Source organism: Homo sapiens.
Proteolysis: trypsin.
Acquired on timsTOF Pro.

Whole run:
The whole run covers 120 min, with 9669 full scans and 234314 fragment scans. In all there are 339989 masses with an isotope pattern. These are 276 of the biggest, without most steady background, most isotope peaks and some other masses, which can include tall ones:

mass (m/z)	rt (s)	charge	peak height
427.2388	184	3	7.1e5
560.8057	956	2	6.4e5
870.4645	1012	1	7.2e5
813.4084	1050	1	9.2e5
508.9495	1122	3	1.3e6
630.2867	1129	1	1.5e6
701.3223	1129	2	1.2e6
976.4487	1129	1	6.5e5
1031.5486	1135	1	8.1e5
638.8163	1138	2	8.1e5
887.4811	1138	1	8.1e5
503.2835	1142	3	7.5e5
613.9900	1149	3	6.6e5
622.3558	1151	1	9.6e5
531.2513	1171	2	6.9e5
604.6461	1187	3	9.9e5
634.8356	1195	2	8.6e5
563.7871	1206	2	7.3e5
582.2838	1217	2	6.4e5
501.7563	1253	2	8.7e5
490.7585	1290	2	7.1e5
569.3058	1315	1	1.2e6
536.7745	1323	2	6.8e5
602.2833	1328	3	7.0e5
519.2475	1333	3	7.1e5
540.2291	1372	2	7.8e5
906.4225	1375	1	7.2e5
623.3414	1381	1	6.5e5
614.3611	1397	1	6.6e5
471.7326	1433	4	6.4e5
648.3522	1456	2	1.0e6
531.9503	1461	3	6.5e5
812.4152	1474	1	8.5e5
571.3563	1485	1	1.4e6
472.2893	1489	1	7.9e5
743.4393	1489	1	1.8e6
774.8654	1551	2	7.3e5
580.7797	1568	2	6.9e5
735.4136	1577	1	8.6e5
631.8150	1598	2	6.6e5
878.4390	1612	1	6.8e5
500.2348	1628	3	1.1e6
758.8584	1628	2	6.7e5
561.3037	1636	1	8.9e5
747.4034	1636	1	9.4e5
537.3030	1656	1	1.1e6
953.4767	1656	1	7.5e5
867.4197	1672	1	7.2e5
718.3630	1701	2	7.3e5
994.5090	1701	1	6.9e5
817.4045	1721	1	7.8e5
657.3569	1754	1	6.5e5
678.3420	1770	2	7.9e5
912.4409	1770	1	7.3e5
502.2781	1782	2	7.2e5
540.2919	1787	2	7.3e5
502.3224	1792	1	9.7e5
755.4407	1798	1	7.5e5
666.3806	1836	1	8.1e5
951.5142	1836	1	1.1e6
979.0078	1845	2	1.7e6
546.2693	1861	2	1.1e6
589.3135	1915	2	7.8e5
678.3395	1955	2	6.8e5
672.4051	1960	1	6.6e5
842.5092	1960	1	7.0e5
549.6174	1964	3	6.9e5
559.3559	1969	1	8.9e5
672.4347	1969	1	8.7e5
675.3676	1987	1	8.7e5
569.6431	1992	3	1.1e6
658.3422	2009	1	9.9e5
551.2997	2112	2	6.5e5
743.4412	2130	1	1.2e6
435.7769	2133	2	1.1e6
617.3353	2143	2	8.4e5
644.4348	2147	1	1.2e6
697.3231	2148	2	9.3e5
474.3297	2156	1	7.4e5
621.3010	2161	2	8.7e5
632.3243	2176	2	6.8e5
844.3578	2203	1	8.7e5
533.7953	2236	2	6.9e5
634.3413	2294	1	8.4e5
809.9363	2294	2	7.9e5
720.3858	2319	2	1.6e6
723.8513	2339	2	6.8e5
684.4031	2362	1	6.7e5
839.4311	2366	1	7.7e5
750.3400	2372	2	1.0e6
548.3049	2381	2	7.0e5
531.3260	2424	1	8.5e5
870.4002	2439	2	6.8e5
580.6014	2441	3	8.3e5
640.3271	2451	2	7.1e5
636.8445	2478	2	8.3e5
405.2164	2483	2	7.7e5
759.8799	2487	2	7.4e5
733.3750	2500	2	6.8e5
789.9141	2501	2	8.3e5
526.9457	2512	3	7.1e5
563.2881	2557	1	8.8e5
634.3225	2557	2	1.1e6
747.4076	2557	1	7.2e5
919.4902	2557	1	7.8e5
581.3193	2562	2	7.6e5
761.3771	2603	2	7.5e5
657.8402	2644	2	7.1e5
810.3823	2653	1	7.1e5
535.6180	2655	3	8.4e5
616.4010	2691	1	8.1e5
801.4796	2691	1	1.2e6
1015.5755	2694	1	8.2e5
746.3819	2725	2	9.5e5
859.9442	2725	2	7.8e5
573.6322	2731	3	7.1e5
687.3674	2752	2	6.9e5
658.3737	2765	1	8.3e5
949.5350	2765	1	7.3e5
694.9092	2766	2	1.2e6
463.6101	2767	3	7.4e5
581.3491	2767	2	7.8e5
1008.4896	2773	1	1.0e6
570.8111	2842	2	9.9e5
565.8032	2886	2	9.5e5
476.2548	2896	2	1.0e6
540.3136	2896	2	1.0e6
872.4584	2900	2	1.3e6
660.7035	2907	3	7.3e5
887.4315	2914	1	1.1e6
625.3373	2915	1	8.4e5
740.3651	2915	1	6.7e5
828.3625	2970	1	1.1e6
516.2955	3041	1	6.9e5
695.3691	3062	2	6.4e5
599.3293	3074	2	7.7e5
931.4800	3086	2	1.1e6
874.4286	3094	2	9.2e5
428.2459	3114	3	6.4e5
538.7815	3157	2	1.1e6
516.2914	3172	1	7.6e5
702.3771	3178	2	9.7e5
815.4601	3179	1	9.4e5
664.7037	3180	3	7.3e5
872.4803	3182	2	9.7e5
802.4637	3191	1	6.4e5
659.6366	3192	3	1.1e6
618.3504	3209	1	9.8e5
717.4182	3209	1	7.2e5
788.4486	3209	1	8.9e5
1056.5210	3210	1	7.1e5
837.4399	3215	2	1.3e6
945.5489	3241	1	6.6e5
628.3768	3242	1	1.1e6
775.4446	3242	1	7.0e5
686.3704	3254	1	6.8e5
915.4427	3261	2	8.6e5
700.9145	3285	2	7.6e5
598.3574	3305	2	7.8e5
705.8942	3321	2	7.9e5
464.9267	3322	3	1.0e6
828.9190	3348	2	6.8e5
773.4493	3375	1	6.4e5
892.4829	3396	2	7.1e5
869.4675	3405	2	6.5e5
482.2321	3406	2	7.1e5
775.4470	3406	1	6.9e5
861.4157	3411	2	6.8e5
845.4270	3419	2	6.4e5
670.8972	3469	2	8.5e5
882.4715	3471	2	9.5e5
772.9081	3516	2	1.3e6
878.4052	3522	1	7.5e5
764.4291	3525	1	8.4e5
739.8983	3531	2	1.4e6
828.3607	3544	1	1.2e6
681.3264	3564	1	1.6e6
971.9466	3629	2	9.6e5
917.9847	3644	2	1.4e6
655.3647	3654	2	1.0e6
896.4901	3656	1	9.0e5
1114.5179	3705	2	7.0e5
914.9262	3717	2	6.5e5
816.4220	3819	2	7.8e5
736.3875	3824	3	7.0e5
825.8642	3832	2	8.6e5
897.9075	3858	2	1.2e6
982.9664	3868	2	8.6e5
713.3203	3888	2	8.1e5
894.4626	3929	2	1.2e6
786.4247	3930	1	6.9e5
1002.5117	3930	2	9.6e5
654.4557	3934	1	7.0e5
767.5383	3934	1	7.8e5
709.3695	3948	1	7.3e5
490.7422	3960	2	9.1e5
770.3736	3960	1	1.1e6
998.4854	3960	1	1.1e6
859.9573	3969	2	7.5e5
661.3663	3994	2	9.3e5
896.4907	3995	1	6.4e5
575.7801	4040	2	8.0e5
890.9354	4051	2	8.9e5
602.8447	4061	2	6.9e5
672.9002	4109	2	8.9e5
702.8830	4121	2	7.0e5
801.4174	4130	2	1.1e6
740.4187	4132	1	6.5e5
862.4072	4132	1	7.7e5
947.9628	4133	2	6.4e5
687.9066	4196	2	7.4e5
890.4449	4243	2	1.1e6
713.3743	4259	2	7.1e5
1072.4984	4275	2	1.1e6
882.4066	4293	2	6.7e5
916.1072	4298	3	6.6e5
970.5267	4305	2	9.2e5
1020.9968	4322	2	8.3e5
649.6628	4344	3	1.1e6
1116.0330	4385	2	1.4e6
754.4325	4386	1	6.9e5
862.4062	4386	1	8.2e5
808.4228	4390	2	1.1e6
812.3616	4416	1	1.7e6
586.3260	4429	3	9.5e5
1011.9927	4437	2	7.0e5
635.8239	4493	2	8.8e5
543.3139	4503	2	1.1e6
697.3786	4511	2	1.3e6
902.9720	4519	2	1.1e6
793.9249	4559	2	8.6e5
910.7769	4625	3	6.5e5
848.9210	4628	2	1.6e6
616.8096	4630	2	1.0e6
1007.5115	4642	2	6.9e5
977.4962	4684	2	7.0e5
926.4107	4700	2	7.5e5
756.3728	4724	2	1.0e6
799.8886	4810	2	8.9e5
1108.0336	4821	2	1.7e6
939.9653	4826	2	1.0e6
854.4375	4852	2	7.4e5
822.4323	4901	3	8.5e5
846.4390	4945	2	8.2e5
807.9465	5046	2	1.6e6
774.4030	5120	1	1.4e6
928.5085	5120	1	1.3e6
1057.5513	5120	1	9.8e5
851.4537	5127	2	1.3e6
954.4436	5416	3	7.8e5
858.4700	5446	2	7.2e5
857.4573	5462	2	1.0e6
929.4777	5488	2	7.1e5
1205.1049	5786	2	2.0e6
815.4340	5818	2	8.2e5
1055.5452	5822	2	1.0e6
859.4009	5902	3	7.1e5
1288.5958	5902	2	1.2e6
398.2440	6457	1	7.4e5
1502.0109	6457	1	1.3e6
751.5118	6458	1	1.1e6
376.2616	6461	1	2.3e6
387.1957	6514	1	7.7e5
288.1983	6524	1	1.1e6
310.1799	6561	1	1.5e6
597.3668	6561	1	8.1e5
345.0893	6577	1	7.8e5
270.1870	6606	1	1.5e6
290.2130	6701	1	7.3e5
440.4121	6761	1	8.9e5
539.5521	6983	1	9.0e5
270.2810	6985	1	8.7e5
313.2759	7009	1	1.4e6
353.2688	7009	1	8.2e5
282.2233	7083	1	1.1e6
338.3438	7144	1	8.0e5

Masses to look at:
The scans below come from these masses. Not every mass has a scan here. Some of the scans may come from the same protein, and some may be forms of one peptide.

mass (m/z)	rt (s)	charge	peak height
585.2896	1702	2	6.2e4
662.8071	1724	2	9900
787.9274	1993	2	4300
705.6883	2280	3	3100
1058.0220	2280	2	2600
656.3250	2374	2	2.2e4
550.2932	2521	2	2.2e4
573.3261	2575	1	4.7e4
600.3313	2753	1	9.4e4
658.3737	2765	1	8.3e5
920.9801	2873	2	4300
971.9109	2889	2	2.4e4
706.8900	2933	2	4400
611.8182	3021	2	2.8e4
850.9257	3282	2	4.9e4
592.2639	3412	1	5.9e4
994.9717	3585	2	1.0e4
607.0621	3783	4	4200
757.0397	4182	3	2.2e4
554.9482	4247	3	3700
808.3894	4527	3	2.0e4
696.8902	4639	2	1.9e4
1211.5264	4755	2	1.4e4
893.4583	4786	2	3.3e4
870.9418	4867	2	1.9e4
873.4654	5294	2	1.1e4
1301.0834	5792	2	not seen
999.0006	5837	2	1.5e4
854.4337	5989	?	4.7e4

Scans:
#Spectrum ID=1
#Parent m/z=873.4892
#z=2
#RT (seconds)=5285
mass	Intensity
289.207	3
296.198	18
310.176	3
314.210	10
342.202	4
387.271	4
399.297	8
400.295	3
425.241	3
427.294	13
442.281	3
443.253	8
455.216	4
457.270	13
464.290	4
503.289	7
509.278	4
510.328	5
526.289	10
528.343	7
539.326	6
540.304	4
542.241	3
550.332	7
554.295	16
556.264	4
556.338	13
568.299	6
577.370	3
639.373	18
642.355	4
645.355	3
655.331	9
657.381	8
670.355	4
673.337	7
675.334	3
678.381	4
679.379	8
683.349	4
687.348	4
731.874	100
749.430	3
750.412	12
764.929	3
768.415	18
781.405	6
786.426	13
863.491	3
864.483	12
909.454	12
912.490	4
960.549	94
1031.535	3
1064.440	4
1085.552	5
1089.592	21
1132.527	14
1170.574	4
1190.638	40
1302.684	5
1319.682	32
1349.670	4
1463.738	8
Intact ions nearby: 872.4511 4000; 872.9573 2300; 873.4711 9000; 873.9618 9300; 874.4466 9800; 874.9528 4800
Putative peptide: VTLIETEPLAEYVIR
Confidence: 99%
Protein: Receptor-type tyrosine-protein phosphatase T (PTPRT, O14522)
Peaks accounted for:
m/z 387.27: y3
m/z 550.33: y4
m/z 679.38: y5
m/z 750.41: y6
m/z 863.49: y7
m/z 960.55: y8
m/z 1089.59: y9
m/z 1190.64: y10
m/z 1319.68: y11
m/z 314.21: b3
m/z 427.29: b4
m/z 556.34: b5
m/z 657.38: b6
m/z 786.43: b7
m/z 764.93: y13-NH3++
m/z 296.20: b3-H2O
m/z 639.37: b6-H2O
m/z 768.42: b7-H2O
m/z 399.30: a4
m/z 864.48: precursor-H2O++

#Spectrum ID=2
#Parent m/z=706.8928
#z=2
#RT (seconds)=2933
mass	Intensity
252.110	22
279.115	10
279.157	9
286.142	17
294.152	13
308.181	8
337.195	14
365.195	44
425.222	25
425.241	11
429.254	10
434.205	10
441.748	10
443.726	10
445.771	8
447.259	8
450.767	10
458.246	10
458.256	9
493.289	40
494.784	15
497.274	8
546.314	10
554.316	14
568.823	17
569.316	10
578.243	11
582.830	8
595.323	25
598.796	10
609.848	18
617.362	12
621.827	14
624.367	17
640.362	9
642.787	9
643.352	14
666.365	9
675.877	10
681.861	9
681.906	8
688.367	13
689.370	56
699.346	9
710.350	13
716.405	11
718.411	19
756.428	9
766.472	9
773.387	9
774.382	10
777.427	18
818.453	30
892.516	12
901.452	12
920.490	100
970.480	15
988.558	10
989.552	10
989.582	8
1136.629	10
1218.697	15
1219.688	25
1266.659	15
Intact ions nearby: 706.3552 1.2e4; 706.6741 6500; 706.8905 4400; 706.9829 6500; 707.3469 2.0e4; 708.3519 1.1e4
Putative peptide: VADLLQHITQM[Oxidation]K
Confidence: 90%
Protein: Receptor-type tyrosine-protein phosphatase T (PTPRT, O14522) (or a close relative)
Peaks accounted for:
m/z 294.15: y2
m/z 773.39: y6
m/z 901.45: y7
m/z 621.83: y10++
m/z 286.14: b3
m/z 640.36: b6
m/z 777.43: b7
m/z 1266.66: b11

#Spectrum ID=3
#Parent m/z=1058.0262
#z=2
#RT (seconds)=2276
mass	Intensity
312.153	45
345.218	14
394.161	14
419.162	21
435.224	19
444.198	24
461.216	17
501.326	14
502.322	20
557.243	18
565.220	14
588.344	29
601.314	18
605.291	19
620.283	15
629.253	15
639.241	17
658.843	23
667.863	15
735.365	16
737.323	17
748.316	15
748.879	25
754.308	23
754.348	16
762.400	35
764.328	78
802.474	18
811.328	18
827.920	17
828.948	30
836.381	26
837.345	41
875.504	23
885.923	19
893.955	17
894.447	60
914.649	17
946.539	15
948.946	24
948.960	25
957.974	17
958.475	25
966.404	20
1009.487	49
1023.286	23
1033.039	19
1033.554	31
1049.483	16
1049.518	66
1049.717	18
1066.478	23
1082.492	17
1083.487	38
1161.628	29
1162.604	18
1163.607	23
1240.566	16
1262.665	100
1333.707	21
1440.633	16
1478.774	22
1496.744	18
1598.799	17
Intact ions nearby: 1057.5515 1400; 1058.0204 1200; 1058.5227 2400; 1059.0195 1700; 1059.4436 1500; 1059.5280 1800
Putative peptide: VTEMGTYATQSALSSSRPTK
Confidence: 99%
Protein: Coatomer subunit beta (COPB1, P53618)
Peaks accounted for:
m/z 345.22: y3
m/z 588.34: y5
m/z 762.40: y7
m/z 875.50: y8
m/z 946.54: y9
m/z 1033.55: y10
m/z 1161.63: y11
m/z 1262.67: y12
m/z 1333.71: y13
m/z 1496.74: y14
m/z 748.88: y14++
m/z 827.92: y16++
m/z 957.97: y18++
m/z 461.22: b4
m/z 1082.49: b10
m/z 1240.57: b12
m/z 885.92: b17++
m/z 658.84: y13-NH3++
m/z 1478.77: y14-H2O
m/z 948.96: y18-H2O++
m/z 312.15: b3-H2O
m/z 764.33: b7-H2O
m/z 1049.52: precursor-NH3++
m/z 419.16: internal TEMG
m/z 958.48: y18++ iso1

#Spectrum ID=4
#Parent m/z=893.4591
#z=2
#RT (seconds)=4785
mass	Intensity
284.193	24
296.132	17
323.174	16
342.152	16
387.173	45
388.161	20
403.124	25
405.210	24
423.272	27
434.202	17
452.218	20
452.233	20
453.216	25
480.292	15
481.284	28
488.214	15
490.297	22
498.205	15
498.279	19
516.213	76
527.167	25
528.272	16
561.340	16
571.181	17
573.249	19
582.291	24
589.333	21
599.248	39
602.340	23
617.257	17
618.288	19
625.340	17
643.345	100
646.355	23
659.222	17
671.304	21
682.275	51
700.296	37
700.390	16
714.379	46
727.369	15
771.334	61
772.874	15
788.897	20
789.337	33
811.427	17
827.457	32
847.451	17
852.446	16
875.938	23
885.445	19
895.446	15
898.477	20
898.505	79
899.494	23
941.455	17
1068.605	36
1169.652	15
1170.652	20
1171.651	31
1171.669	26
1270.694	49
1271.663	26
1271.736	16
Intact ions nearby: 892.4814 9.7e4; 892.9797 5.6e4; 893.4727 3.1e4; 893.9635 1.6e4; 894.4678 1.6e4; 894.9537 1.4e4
Putative peptide: [Formyl]-LMNETTAVALAYGIYK
Confidence: 90%
Protein: Heat shock 70 kDa protein 4 (HSPA4, P34932) (or a close relative)
Peaks accounted for:
m/z 643.35: y5
m/z 714.38: y6
m/z 827.46: y7
m/z 898.51: y8
m/z 1068.61: y10
m/z 1169.65: y11
m/z 1270.69: y12
m/z 700.39: y13++
m/z 387.17: b3
m/z 516.21: b4
m/z 617.26: b5
m/z 789.34: b7
m/z 498.21: b4-H2O
m/z 599.25: b5-H2O
m/z 700.30: b6-H2O
m/z 771.33: b7-H2O
m/z 941.46: b9-H2O
m/z 488.21: a4
m/z 405.21: internal LAYG
m/z 1170.65: y11 iso1

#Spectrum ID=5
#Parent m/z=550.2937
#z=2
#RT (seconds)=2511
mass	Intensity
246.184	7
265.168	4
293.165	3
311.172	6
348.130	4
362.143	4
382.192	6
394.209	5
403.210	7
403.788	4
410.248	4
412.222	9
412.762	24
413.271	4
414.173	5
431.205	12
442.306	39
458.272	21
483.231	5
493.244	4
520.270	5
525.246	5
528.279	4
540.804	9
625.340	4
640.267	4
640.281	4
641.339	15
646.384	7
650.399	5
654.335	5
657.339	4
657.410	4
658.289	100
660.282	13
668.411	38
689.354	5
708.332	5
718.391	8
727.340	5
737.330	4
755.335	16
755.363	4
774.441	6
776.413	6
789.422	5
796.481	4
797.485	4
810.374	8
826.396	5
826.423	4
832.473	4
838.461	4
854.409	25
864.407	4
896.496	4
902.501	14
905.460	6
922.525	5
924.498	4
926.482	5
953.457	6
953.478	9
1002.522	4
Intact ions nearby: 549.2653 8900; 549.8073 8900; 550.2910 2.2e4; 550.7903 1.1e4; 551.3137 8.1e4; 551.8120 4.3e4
Putative peptide: QS[Dehydrated]LTMDPVVK
Confidence: 90%
Protein: Heat shock 70 kDa protein 4 (HSPA4, P34932)
Peaks accounted for:
m/z 246.18: y2
m/z 442.31: y4
m/z 789.42: y7
m/z 902.50: y8
m/z 311.17: b3
m/z 412.22: b4
m/z 658.29: b6
m/z 755.34: b7
m/z 854.41: b8
m/z 953.48: b9
m/z 293.17: b3-H2O
m/z 394.21: b4-H2O
m/z 525.25: b5-H2O
m/z 640.28: b6-H2O
m/z 737.33: b7-H2O

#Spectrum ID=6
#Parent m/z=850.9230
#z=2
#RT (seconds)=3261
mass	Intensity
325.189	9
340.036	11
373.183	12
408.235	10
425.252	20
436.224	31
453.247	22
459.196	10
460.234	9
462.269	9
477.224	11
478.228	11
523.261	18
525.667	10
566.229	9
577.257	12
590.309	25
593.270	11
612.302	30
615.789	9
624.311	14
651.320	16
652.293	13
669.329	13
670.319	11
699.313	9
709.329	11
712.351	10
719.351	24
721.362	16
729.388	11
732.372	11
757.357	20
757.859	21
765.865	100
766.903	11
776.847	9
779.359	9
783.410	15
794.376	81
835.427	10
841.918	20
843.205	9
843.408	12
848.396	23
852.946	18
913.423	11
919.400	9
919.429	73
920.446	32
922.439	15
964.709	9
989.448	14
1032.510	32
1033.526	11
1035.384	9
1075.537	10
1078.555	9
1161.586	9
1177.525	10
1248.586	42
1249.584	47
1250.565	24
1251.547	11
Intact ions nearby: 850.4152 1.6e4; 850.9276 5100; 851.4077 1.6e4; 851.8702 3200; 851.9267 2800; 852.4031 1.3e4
Putative peptide: LGPGQSEIAEELC[Propionamide]QR
Confidence: 99%
Protein: Myomegalin (PDE4DIP, Q5VU43)
Peaks accounted for:
m/z 477.22: y3
m/z 590.31: y4
m/z 719.35: y5
m/z 848.40: y6
m/z 919.43: y7
m/z 1032.51: y8
m/z 1248.59: y10
m/z 765.87: y13++
m/z 794.38: y14++
m/z 325.19: b4
m/z 453.25: b5
m/z 669.33: b7
m/z 615.79: y10-H2O++
m/z 757.36: y13-NH3++
m/z 436.22: b5-NH3
m/z 652.29: b7-NH3
m/z 835.43: b9-H2O
m/z 425.25: a5
m/z 841.92: precursor-H2O++
m/z 612.30: internal PGQSEI
m/z 757.86: y13-NH3++ iso1
m/z 1249.58: y10 iso1

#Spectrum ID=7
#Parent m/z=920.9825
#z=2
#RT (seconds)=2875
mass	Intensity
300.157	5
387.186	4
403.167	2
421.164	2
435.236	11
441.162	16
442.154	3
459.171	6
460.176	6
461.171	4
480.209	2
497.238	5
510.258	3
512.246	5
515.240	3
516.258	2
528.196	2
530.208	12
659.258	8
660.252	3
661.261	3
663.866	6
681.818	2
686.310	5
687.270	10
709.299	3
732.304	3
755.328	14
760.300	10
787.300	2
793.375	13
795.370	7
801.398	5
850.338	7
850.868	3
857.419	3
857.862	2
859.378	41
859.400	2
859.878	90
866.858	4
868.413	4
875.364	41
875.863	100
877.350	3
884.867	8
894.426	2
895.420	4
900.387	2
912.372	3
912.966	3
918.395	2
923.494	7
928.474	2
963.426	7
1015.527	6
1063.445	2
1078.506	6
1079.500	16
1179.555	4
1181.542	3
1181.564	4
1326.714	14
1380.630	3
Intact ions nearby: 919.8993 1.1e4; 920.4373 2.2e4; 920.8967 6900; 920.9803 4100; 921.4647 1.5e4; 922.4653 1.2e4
Putative peptide: GELSQPTLTIQTHPYR
Confidence: 90%
Protein: Receptor-type tyrosine-protein phosphatase T (PTPRT, O14522)
Peaks accounted for:
m/z 435.24: y3
m/z 801.40: y6
m/z 1015.53: y8
m/z 1326.71: y11
m/z 663.87: y11++
m/z 300.16: b3
m/z 387.19: b4
m/z 515.24: b5
m/z 497.24: b5-H2O

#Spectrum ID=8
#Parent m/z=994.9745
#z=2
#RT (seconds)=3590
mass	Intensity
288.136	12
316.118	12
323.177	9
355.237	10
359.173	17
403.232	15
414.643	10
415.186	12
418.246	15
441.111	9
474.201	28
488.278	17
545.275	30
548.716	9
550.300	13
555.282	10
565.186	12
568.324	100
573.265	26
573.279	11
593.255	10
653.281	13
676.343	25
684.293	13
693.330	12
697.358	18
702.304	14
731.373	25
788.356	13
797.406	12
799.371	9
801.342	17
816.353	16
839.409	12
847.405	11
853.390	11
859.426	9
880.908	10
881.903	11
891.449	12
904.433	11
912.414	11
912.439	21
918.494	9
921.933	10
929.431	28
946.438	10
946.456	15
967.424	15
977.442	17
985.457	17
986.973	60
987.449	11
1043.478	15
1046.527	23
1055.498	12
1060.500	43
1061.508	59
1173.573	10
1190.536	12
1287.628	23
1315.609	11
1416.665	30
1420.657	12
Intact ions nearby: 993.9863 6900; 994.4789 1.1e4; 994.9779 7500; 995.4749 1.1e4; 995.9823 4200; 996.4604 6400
Putative peptide: TWADVENLNSQNEAELR
Confidence: 99%
Protein: Myomegalin (PDE4DIP, Q5VU43)
Peaks accounted for:
m/z 488.28: y4
m/z 731.37: y6
m/z 859.43: y7
m/z 946.46: y8
m/z 1060.50: y9
m/z 1173.57: y10
m/z 1287.63: y11
m/z 1416.67: y12
m/z 288.14: b2
m/z 359.17: b3
m/z 474.20: b4
m/z 573.27: b5
m/z 702.30: b6
m/z 816.35: b7
m/z 929.43: b8
m/z 1043.48: b9
m/z 684.29: b6-H2O
m/z 912.41: b8-NH3
m/z 545.28: a5
m/z 788.36: a7

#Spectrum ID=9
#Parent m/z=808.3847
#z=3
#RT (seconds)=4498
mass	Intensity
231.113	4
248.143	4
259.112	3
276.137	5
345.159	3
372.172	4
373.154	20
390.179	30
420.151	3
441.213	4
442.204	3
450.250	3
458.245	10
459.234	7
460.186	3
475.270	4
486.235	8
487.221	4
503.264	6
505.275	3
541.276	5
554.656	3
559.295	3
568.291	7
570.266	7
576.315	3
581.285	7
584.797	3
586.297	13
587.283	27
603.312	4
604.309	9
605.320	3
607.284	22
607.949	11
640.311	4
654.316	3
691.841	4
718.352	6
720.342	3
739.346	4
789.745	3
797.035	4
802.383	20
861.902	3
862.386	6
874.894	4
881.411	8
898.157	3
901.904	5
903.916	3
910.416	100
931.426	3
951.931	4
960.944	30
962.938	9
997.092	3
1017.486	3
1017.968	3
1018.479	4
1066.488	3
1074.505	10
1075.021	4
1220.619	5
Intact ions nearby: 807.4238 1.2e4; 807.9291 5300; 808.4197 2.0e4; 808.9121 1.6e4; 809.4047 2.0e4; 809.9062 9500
Putative peptide: QFNLTPPIC[Propionamide]EQAEYHMFQR
Confidence: 99%
Protein: Voltage-gated potassium channel subunit beta-2 (KCNAB2, Q13303)
Peaks accounted for:
m/z 450.25: y3
m/z 581.29: y4
m/z 718.35: y5
m/z 881.41: y6
m/z 441.21: y6++
m/z 861.90: y13++
m/z 910.42: y14++
m/z 960.94: y15++
m/z 1017.49: y16++
m/z 1074.51: y17++
m/z 276.14: b2
m/z 390.18: b3
m/z 503.26: b4
m/z 604.31: b5
m/z 901.90: y14-NH3++
m/z 951.93: y15-H2O++
m/z 259.11: b2-NH3
m/z 372.17: b3-H2O
m/z 373.15: b3-NH3
m/z 486.24: b4-NH3
m/z 586.30: b5-H2O
m/z 587.28: b5-NH3
m/z 248.14: a2
m/z 475.27: a4
m/z 576.32: a5
m/z 802.38: precursor-H2O+++
m/z 739.35: internal PPIC[Propionamide]EQ

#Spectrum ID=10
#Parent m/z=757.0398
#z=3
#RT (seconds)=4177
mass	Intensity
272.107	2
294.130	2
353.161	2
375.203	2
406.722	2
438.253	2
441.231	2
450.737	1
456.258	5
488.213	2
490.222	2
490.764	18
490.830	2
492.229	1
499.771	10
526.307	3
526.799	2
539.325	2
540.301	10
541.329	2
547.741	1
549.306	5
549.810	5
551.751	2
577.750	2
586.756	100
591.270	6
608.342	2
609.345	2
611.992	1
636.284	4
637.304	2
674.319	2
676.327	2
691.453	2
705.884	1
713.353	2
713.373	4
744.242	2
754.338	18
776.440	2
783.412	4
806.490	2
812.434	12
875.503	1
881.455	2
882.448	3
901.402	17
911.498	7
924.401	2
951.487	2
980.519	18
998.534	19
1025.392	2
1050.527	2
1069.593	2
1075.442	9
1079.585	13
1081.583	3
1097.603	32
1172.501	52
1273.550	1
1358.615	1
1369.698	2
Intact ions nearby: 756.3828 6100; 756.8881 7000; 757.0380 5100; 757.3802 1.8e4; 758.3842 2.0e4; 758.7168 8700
Putative peptide: KPVVDC[Propionamide]VVSVPC[Propionamide]FYTDAER
Confidence: 99%
Protein: Heat shock 70 kDa protein 4 (HSPA4, P34932)
Peaks accounted for:
m/z 375.20: y3
m/z 490.22: y4
m/z 591.27: y5
m/z 754.34: y6
m/z 901.40: y7
m/z 1075.44: y8
m/z 1172.50: y9
m/z 586.76: y9++
m/z 636.28: y10++
m/z 1358.62: y11
m/z 539.33: b5
m/z 713.37: b6
m/z 812.43: b7
m/z 406.72: b7++
m/z 911.50: b8
m/z 456.26: b8++
m/z 998.53: b9
m/z 499.77: b9++
m/z 1097.60: b10
m/z 549.31: b10++
m/z 577.75: y9-H2O++
m/z 980.52: b9-H2O
m/z 490.76: b9-H2O++
m/z 1079.59: b10-H2O
m/z 540.30: b10-H2O++
m/z 881.46: b15-H2O++
m/z 272.11: internal PC[Propionamide]
m/z 549.81: b10++ iso1

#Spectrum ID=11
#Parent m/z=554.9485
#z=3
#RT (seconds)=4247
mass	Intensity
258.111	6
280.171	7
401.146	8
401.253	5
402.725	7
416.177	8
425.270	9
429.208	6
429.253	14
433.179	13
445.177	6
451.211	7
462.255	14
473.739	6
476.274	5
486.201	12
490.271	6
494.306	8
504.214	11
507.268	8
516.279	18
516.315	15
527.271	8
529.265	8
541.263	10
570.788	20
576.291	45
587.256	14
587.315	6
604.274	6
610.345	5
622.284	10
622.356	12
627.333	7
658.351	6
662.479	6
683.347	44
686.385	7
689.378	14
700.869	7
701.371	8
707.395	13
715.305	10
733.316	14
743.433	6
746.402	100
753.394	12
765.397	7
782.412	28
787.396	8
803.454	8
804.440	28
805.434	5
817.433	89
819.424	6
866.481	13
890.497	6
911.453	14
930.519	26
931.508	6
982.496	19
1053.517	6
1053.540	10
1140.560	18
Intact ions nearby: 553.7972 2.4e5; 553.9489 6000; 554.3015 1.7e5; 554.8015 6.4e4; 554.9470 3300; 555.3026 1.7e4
Putative peptide: SVMDATQIAGLNC[Propionamide]LR
Confidence: 99%
Protein: Heat shock 70 kDa protein 4 (HSPA4, P34932)
Peaks accounted for:
m/z 462.26: y3
m/z 576.29: y4
m/z 689.38: y5
m/z 746.40: y6
m/z 817.43: y7
m/z 930.52: y8
m/z 433.18: b4
m/z 504.21: b5
m/z 733.32: b7
m/z 486.20: b5-H2O
m/z 587.26: b6-H2O
m/z 715.31: b7-H2O
m/z 416.18: internal DATQ

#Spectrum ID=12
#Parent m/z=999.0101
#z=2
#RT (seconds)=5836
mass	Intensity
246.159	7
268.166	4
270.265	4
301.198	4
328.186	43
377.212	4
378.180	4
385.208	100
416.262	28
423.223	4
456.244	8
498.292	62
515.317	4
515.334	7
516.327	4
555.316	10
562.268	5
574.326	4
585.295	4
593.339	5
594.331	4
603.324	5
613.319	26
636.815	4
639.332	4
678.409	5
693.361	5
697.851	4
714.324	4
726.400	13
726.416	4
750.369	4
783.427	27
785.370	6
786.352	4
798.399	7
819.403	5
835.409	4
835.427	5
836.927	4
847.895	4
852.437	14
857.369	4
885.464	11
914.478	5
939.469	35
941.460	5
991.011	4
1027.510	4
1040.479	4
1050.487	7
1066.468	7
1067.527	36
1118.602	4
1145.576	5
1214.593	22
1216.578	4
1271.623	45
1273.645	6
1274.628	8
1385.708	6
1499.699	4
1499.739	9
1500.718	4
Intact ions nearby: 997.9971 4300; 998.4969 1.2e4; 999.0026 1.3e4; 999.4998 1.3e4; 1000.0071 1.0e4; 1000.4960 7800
Putative peptide: [Acetyl]-SVVGIDLGFQSC[Propionamide]YVAVAR
Confidence: 99%
Protein: Heat shock 70 kDa protein 4 (HSPA4, P34932)
Peaks accounted for:
m/z 246.16: y2
m/z 416.26: y4
m/z 515.33: y5
m/z 852.44: y7
m/z 939.47: y8
m/z 1067.53: y9
m/z 1214.59: y10
m/z 1271.62: y11
m/z 1499.74: y13
m/z 750.37: y13++
m/z 835.43: y15++
m/z 328.19: b3
m/z 385.21: b4
m/z 498.29: b5
m/z 613.32: b6
m/z 726.40: b7
m/z 783.43: b8
m/z 1145.58: b11
m/z 835.41: y7-NH3
m/z 1050.49: y9-NH3
m/z 798.40: y14-NH3++

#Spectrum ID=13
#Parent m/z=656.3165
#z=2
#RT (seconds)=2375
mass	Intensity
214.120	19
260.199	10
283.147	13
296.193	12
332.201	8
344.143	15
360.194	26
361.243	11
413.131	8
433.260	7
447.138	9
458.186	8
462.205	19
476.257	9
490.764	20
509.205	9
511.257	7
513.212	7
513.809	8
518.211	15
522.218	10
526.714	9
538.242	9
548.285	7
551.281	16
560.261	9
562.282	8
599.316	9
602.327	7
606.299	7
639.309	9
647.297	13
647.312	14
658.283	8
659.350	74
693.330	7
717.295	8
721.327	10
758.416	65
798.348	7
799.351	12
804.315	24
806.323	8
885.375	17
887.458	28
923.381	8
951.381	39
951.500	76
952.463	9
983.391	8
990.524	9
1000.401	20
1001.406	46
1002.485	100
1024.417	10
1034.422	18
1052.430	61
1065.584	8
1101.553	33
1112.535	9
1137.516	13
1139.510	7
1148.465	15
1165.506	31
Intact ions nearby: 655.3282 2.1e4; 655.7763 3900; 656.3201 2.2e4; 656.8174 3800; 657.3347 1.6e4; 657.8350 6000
Putative peptide: SEDDRNSFTLK
Confidence: 99%
Protein: Heat shock 70 kDa protein 4 (HSPA4, P34932)
Peaks accounted for:
m/z 260.20: y2
m/z 361.24: y3
m/z 490.76: y8++
m/z 548.29: y9++
m/z 447.14: b4
m/z 804.32: b7
m/z 951.38: b8
m/z 1052.43: b9
m/z 526.71: b9++
m/z 1165.51: b10
m/z 1034.42: b9-H2O
m/z 518.21: b9-NH3++
m/z 1148.47: b10-NH3
m/z 923.38: a8
m/z 1137.52: a10
m/z 647.31: precursor-H2O++

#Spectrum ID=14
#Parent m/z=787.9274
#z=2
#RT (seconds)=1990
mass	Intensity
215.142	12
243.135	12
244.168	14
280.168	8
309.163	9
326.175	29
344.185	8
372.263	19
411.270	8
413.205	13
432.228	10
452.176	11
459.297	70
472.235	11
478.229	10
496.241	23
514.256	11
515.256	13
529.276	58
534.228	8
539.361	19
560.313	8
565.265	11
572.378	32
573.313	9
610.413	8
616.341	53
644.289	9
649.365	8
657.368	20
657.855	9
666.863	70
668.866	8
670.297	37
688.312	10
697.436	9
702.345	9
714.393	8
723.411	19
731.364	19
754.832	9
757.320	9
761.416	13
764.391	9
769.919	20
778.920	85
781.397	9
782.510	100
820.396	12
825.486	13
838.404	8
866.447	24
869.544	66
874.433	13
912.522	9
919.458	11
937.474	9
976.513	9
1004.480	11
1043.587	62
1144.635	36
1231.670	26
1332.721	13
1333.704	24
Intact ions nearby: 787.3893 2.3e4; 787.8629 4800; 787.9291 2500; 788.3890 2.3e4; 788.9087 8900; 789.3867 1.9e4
Putative peptide: ELTSTC[Propionamide]SPIISKPK
Confidence: 99%
Protein: Heat shock 70 kDa protein 4 (HSPA4, P34932)
Peaks accounted for:
m/z 244.17: y2
m/z 372.26: y3
m/z 459.30: y4
m/z 572.38: y5
m/z 782.51: y7
m/z 869.54: y8
m/z 1043.59: y9
m/z 1144.64: y10
m/z 1231.67: y11
m/z 616.34: y11++
m/z 1332.72: y12
m/z 666.86: y12++
m/z 723.41: y13++
m/z 243.14: b2
m/z 344.19: b3
m/z 657.86: y12-H2O++
m/z 714.39: y13-H2O++
m/z 326.18: b3-H2O
m/z 413.21: b4-H2O
m/z 514.26: b5-H2O
m/z 215.14: a2
m/z 778.92: precursor-H2O++

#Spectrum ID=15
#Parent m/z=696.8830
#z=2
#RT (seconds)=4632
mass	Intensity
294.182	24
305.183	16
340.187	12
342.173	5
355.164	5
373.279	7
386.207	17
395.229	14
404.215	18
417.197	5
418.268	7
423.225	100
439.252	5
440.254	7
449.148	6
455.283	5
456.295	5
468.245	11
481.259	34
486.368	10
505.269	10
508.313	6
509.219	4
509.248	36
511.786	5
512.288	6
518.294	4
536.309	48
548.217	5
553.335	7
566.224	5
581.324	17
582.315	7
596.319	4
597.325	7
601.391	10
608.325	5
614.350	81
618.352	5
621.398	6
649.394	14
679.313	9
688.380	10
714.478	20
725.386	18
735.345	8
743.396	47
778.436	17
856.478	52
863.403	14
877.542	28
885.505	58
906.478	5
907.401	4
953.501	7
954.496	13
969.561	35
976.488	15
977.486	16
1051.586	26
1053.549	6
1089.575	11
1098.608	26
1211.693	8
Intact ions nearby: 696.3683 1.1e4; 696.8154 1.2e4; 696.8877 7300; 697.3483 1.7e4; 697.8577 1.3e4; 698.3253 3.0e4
Putative peptide: AAAQC[Propionamide]YIDLIIK
Confidence: 90%
Protein: Coatomer subunit beta (COPB1, P53618)
Peaks accounted for:
m/z 373.28: y3
m/z 486.37: y4
m/z 601.39: y5
m/z 714.48: y6
m/z 877.54: y7
m/z 1051.59: y8
m/z 342.17: b4
m/z 907.40: b8
m/z 581.32: y9-H2O++
m/z 688.38: precursor-NH3++

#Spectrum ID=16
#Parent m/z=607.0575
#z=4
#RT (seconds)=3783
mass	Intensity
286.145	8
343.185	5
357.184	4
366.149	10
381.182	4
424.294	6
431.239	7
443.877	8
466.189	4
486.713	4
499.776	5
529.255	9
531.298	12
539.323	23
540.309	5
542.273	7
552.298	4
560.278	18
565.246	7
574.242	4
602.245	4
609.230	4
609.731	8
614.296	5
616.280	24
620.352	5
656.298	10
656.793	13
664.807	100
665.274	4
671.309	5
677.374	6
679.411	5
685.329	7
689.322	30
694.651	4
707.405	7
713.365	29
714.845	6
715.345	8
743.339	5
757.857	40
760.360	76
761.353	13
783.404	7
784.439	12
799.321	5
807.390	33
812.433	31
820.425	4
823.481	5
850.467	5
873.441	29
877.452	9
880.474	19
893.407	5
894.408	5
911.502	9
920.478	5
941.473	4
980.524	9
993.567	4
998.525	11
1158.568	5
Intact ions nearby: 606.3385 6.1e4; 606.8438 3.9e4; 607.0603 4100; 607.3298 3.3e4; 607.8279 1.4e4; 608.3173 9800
Relative to scan 10, this peptide measures about 156.10 Da heavier. The peaks in common include scan 10's b5, b6, b7, b8, b9 and b9++. Moved by the same mass, divided by the ion's charge: that scan's y3 to 531.30 (y4 here), y9++ to 664.81 (y10++ here).
Putative peptide: KPVVDC[Propionamide]VVSVPC[Propionamide]FYTDAERR
Confidence: 99%
Protein: Heat shock 70 kDa protein 4 (HSPA4, P34932)
Peaks accounted for:
m/z 531.30: y4
m/z 529.26: y8++
m/z 616.28: y9++
m/z 664.81: y10++
m/z 757.86: y12++
m/z 807.39: y13++
m/z 424.29: b4
m/z 539.32: b5
m/z 713.37: b6
m/z 357.18: b6++
m/z 812.43: b7
m/z 911.50: b8
m/z 998.53: b9
m/z 499.78: b9++
m/z 893.41: y7-NH3
m/z 656.30: y10-NH3++
m/z 980.52: b9-H2O
m/z 784.44: a7
m/z 656.79: y10-NH3++ iso1
m/z 894.41: y7-NH3 iso1

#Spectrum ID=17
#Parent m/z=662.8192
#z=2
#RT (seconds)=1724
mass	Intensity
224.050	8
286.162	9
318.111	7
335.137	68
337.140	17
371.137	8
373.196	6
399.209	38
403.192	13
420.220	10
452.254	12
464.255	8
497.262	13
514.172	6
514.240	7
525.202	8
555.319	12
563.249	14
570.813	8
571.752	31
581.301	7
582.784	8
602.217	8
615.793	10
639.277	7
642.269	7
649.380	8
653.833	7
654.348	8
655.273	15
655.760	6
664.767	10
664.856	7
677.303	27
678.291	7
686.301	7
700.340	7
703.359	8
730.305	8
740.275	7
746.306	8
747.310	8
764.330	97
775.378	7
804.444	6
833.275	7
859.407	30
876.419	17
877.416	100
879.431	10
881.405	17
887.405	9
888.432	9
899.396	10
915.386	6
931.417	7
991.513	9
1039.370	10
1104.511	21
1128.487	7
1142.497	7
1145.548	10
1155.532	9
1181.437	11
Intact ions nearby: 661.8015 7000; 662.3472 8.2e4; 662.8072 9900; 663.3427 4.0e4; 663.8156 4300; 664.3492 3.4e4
Putative peptide: YGNIISYDHSR
Confidence: 99%
Protein: Receptor-type tyrosine-protein phosphatase T (PTPRT, O14522)
Peaks accounted for:
m/z 399.21: y3
m/z 514.24: y4
m/z 677.30: y5
m/z 764.33: y6
m/z 877.42: y7
m/z 335.14: b3
m/z 747.31: y6-NH3
m/z 859.41: y7-H2O
m/z 318.11: b3-NH3

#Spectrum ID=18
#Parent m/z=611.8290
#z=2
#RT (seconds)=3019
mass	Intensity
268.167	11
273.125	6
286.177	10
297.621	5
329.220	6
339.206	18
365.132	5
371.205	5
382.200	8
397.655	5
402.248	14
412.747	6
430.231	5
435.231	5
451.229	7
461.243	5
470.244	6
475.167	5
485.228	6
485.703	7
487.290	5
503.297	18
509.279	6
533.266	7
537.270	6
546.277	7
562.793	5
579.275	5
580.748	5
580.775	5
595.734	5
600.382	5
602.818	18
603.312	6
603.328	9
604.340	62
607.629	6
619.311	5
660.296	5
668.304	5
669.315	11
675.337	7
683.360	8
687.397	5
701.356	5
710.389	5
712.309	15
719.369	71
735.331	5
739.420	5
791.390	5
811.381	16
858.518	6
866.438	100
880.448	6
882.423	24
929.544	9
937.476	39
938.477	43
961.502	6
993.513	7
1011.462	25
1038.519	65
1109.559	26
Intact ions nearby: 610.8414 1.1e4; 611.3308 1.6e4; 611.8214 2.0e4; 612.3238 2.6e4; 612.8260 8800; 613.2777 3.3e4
Putative peptide: LATAFDTTLGGR
Confidence: 99%
Protein: Heat shock 70 kDa protein 4 (HSPA4, P34932)
Peaks accounted for:
m/z 402.25: y4
m/z 503.30: y5
m/z 604.34: y6
m/z 719.37: y7
m/z 866.44: y8
m/z 937.48: y9
m/z 1038.52: y10
m/z 1109.56: y11
m/z 286.18: b3
m/z 619.31: b6
m/z 701.36: y7-H2O
m/z 546.28: y11-H2O++
m/z 268.17: b3-H2O
m/z 339.21: b4-H2O
m/z 602.82: precursor-H2O++
m/z 603.31: precursor-NH3++
m/z 938.48: y9 iso1

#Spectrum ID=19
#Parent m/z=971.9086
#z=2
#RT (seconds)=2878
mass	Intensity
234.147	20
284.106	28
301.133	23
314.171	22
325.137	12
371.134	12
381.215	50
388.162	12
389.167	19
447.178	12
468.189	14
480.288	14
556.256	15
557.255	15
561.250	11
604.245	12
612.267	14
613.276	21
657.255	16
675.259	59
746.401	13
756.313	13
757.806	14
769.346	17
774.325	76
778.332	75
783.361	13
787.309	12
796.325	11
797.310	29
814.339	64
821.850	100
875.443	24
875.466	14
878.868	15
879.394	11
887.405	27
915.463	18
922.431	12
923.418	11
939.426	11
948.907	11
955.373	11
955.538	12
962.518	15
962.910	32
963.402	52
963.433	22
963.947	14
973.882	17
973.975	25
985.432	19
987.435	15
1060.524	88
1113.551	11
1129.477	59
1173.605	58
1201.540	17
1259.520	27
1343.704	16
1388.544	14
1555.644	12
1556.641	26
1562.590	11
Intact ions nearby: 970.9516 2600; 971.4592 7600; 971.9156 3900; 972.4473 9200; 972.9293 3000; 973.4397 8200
Putative peptide: WNSPAEEGSSDC[Propionamide]EVFSK
Confidence: 99%
Protein: Heat shock 70 kDa protein 4 (HSPA4, P34932)
Peaks accounted for:
m/z 234.15: y2
m/z 381.22: y3
m/z 480.29: y4
m/z 783.36: y6
m/z 985.43: y8
m/z 1129.48: y10
m/z 1555.64: y14
m/z 778.33: y14++
m/z 821.85: y15++
m/z 878.87: y16++
m/z 301.13: b2
m/z 388.16: b3
m/z 556.26: b5
m/z 814.34: b7
m/z 1562.59: b14
m/z 284.11: b2-NH3
m/z 371.13: b3-NH3
m/z 468.19: b4-NH3
m/z 796.33: b7-H2O
m/z 797.31: b7-NH3
m/z 962.91: precursor-H2O++
m/z 963.40: precursor-NH3++

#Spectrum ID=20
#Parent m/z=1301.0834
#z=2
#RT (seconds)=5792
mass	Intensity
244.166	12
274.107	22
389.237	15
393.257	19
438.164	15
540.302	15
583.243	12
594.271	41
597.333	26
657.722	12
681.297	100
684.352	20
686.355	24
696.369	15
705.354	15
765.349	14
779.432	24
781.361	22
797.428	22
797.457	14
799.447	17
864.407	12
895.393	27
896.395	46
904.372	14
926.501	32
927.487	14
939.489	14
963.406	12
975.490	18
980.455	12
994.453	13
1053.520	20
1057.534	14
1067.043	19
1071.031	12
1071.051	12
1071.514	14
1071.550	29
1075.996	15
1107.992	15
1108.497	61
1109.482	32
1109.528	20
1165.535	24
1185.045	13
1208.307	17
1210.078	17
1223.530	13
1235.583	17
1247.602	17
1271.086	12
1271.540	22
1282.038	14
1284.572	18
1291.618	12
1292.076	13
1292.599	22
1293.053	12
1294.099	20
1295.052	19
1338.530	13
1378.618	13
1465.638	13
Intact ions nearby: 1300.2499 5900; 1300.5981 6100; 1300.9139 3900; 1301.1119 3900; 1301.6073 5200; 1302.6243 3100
Putative peptide: ASDLPLSIEC[Propionamide]FMNDVDVSGTM[Oxidation]NR
Confidence: 99%
Protein: Heat shock 70 kDa protein 4 (HSPA4, P34932)
Peaks accounted for:
m/z 594.27: y5
m/z 681.30: y6
m/z 895.39: y8
m/z 994.45: y9
m/z 1109.48: y10
m/z 1223.53: y11
m/z 1107.99: y19++
m/z 274.11: b3
m/z 597.33: b6
m/z 684.35: b7
m/z 797.43: b8
m/z 926.50: b9
m/z 1247.60: b11
m/z 1378.62: b12
m/z 1076.00: y19-CH4SO++
m/z 779.43: b8-H2O
m/z 1292.08: precursor-H2O++
m/z 540.30: internal PLSIE

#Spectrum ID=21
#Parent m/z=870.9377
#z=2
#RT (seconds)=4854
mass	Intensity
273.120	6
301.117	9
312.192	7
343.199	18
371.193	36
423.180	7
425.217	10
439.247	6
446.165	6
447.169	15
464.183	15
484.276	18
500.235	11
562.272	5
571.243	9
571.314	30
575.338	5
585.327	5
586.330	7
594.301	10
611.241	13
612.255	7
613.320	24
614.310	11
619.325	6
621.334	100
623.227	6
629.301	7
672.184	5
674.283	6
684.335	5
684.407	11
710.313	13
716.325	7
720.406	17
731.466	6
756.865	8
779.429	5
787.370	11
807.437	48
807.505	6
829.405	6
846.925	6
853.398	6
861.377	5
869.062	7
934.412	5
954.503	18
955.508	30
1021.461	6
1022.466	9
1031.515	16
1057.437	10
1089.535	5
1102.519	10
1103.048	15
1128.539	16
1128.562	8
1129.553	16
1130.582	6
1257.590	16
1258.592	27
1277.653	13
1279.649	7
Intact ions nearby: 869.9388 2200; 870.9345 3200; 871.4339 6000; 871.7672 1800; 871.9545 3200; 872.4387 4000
Putative peptide: AADIIEC[Propionamide]FSVPVSYR
Confidence: 99%
Protein: Receptor-type tyrosine-protein phosphatase T (PTPRT, O14522)
Peaks accounted for:
m/z 425.22: y3
m/z 621.33: y5
m/z 720.41: y6
m/z 807.44: y7
m/z 954.50: y8
m/z 1128.54: y9
m/z 1257.59: y10
m/z 629.30: y10++
m/z 371.19: b4
m/z 484.28: b5
m/z 613.32: b6
m/z 787.37: b7
m/z 1021.46: b9
m/z 1102.52: b10-H2O
m/z 343.20: a4
m/z 585.33: a6

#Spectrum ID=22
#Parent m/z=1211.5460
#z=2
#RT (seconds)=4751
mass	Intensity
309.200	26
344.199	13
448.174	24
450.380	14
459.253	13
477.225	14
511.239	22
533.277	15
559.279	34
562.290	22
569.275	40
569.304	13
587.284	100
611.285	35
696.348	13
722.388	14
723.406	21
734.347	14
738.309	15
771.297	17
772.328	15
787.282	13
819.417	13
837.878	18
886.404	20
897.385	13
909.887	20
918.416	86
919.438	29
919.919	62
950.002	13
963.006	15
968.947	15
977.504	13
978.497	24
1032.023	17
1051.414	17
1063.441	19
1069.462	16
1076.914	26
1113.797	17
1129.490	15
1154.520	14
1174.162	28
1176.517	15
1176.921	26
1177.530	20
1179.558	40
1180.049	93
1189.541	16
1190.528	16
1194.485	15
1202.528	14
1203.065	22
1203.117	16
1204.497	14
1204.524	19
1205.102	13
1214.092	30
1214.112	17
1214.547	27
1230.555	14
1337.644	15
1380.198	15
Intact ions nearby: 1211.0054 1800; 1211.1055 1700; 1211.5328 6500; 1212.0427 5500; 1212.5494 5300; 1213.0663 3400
Putative peptide: [Gln->pyro-Glu]-QFNLTPPIC[Propionamide]EQAEYHM[Oxidation]FQR
Confidence: 60%
Protein: Voltage-gated potassium channel subunit beta-2 (KCNAB2, Q13303), if the peptide is right
Peaks accounted for:
m/z 734.35: y5
m/z 918.42: y14++
m/z 968.95: y15++
m/z 587.28: b5
m/z 909.89: y14-NH3++
m/z 569.28: b5-H2O
m/z 1179.56: b10-H2O
m/z 1202.53: precursor-H2O++
m/z 611.29: internal PPIC[Propionamide]E

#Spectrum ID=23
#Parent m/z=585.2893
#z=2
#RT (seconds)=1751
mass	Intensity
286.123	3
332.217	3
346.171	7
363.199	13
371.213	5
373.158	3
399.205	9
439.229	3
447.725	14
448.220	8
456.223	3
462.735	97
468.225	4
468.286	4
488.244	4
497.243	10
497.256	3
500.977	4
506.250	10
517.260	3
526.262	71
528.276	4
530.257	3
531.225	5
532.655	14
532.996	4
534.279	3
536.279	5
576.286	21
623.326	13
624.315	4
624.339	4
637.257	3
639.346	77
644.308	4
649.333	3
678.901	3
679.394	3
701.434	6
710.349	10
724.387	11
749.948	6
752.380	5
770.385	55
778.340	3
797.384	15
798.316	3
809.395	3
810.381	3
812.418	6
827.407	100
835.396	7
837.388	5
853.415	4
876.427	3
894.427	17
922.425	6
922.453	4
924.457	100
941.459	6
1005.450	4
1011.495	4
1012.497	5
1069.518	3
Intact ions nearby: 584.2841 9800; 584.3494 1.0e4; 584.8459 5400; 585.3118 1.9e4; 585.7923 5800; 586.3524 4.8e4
Putative peptide: TGSPGMIYSTR
Confidence: 99%
Protein: Voltage-gated potassium channel subunit beta-2 (KCNAB2, Q13303)
Peaks accounted for:
m/z 363.20: y3
m/z 526.26: y4
m/z 639.35: y5
m/z 770.39: y6
m/z 827.41: y7
m/z 924.46: y8
m/z 462.74: y8++
m/z 1011.50: y9
m/z 506.25: y9++
m/z 531.23: b6
m/z 644.31: b7
m/z 346.17: y3-NH3
m/z 752.38: y6-H2O
m/z 809.40: y7-H2O
m/z 810.38: y7-NH3
m/z 497.24: y9-H2O++
m/z 286.12: internal PGM
m/z 399.21: internal PGMI
m/z 1012.50: y9 iso1

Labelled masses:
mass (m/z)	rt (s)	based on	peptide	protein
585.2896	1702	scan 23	TGSPGMIYSTR	KCNAB2
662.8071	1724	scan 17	YGNIISYDHSR	PTPRT
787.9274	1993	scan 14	ELTSTC[Propionamide]SPIISKPK	HSPA4
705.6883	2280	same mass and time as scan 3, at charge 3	VTEMGTYATQSALSSSRPTK	COPB1
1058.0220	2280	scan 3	VTEMGTYATQSALSSSRPTK	COPB1
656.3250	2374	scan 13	SEDDRNSFTLK	HSPA4
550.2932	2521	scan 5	QS[Dehydrated]LTMDPVVK	HSPA4
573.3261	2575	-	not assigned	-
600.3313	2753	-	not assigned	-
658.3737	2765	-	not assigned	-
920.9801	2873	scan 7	GELSQPTLTIQTHPYR	PTPRT
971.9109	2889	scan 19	WNSPAEEGSSDC[Propionamide]EVFSK	HSPA4
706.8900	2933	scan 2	VADLLQHITQM[Oxidation]K	PTPRT (or a close relative)
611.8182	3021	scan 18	LATAFDTTLGGR	HSPA4
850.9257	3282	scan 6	LGPGQSEIAEELC[Propionamide]QR	PDE4DIP
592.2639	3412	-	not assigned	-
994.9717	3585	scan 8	TWADVENLNSQNEAELR	PDE4DIP
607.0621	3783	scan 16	KPVVDC[Propionamide]VVSVPC[Propionamide]FYTDAERR	HSPA4
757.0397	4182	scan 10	KPVVDC[Propionamide]VVSVPC[Propionamide]FYTDAER	HSPA4
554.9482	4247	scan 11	SVMDATQIAGLNC[Propionamide]LR	HSPA4
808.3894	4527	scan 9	QFNLTPPIC[Propionamide]EQAEYHMFQR	KCNAB2
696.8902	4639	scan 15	AAAQC[Propionamide]YIDLIIK	COPB1
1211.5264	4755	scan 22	[Gln->pyro-Glu]-QFNLTPPIC[Propionamide]EQAEYHM[Oxidation]FQR (uncertain)	KCNAB2, if the peptide is right
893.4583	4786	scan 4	[Formyl]-LMNETTAVALAYGIYK	HSPA4 (or a close relative)
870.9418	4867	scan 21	AADIIEC[Propionamide]FSVPVSYR	PTPRT
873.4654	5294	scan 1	VTLIETEPLAEYVIR	PTPRT
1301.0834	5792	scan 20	ASDLPLSIEC[Propionamide]FMNDVDVSGTM[Oxidation]NR	HSPA4
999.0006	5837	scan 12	[Acetyl]-SVVGIDLGFQSC[Propionamide]YVAVAR	HSPA4
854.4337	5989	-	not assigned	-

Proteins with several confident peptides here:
- Scans 1, 2, 7, 17 and 21: 5 peptides of Receptor-type tyrosine-protein phosphatase T (PTPRT, O14522). These scans cover residues 639-653, 836-851, 871-882, 918-928 and 1013-1027 of its 1441 residues. 1 of the peptides could also come from a close relative.
- Scans 3 and 15: 2 peptides of Coatomer subunit beta (COPB1, P53618). These scans cover residues 280-291 and 515-534 of its 953 residues.
- Scans 4, 5, 10, 11, 12, 13, 14, 16, 18, 19 and 20: 11 peptides of Heat shock 70 kDa protein 4 (HSPA4, P34932). These scans cover residues 2-19, 135-185, 223-234, 281-303, 406-422, 641-651, 755-764 and 774-787 of its 840 residues. 1 of the peptides could also come from a close relative.
- Scans 6 and 8: 2 peptides of Myomegalin (PDE4DIP, Q5VU43). These scans cover residues 72-88 and 605-619 of its 2346 residues.
- Scans 9 and 23: 2 peptides of Voltage-gated potassium channel subunit beta-2 (KCNAB2, Q13303). These scans cover residues 18-28 and 204-222 of its 367 residues. Scan 22 may belong here too.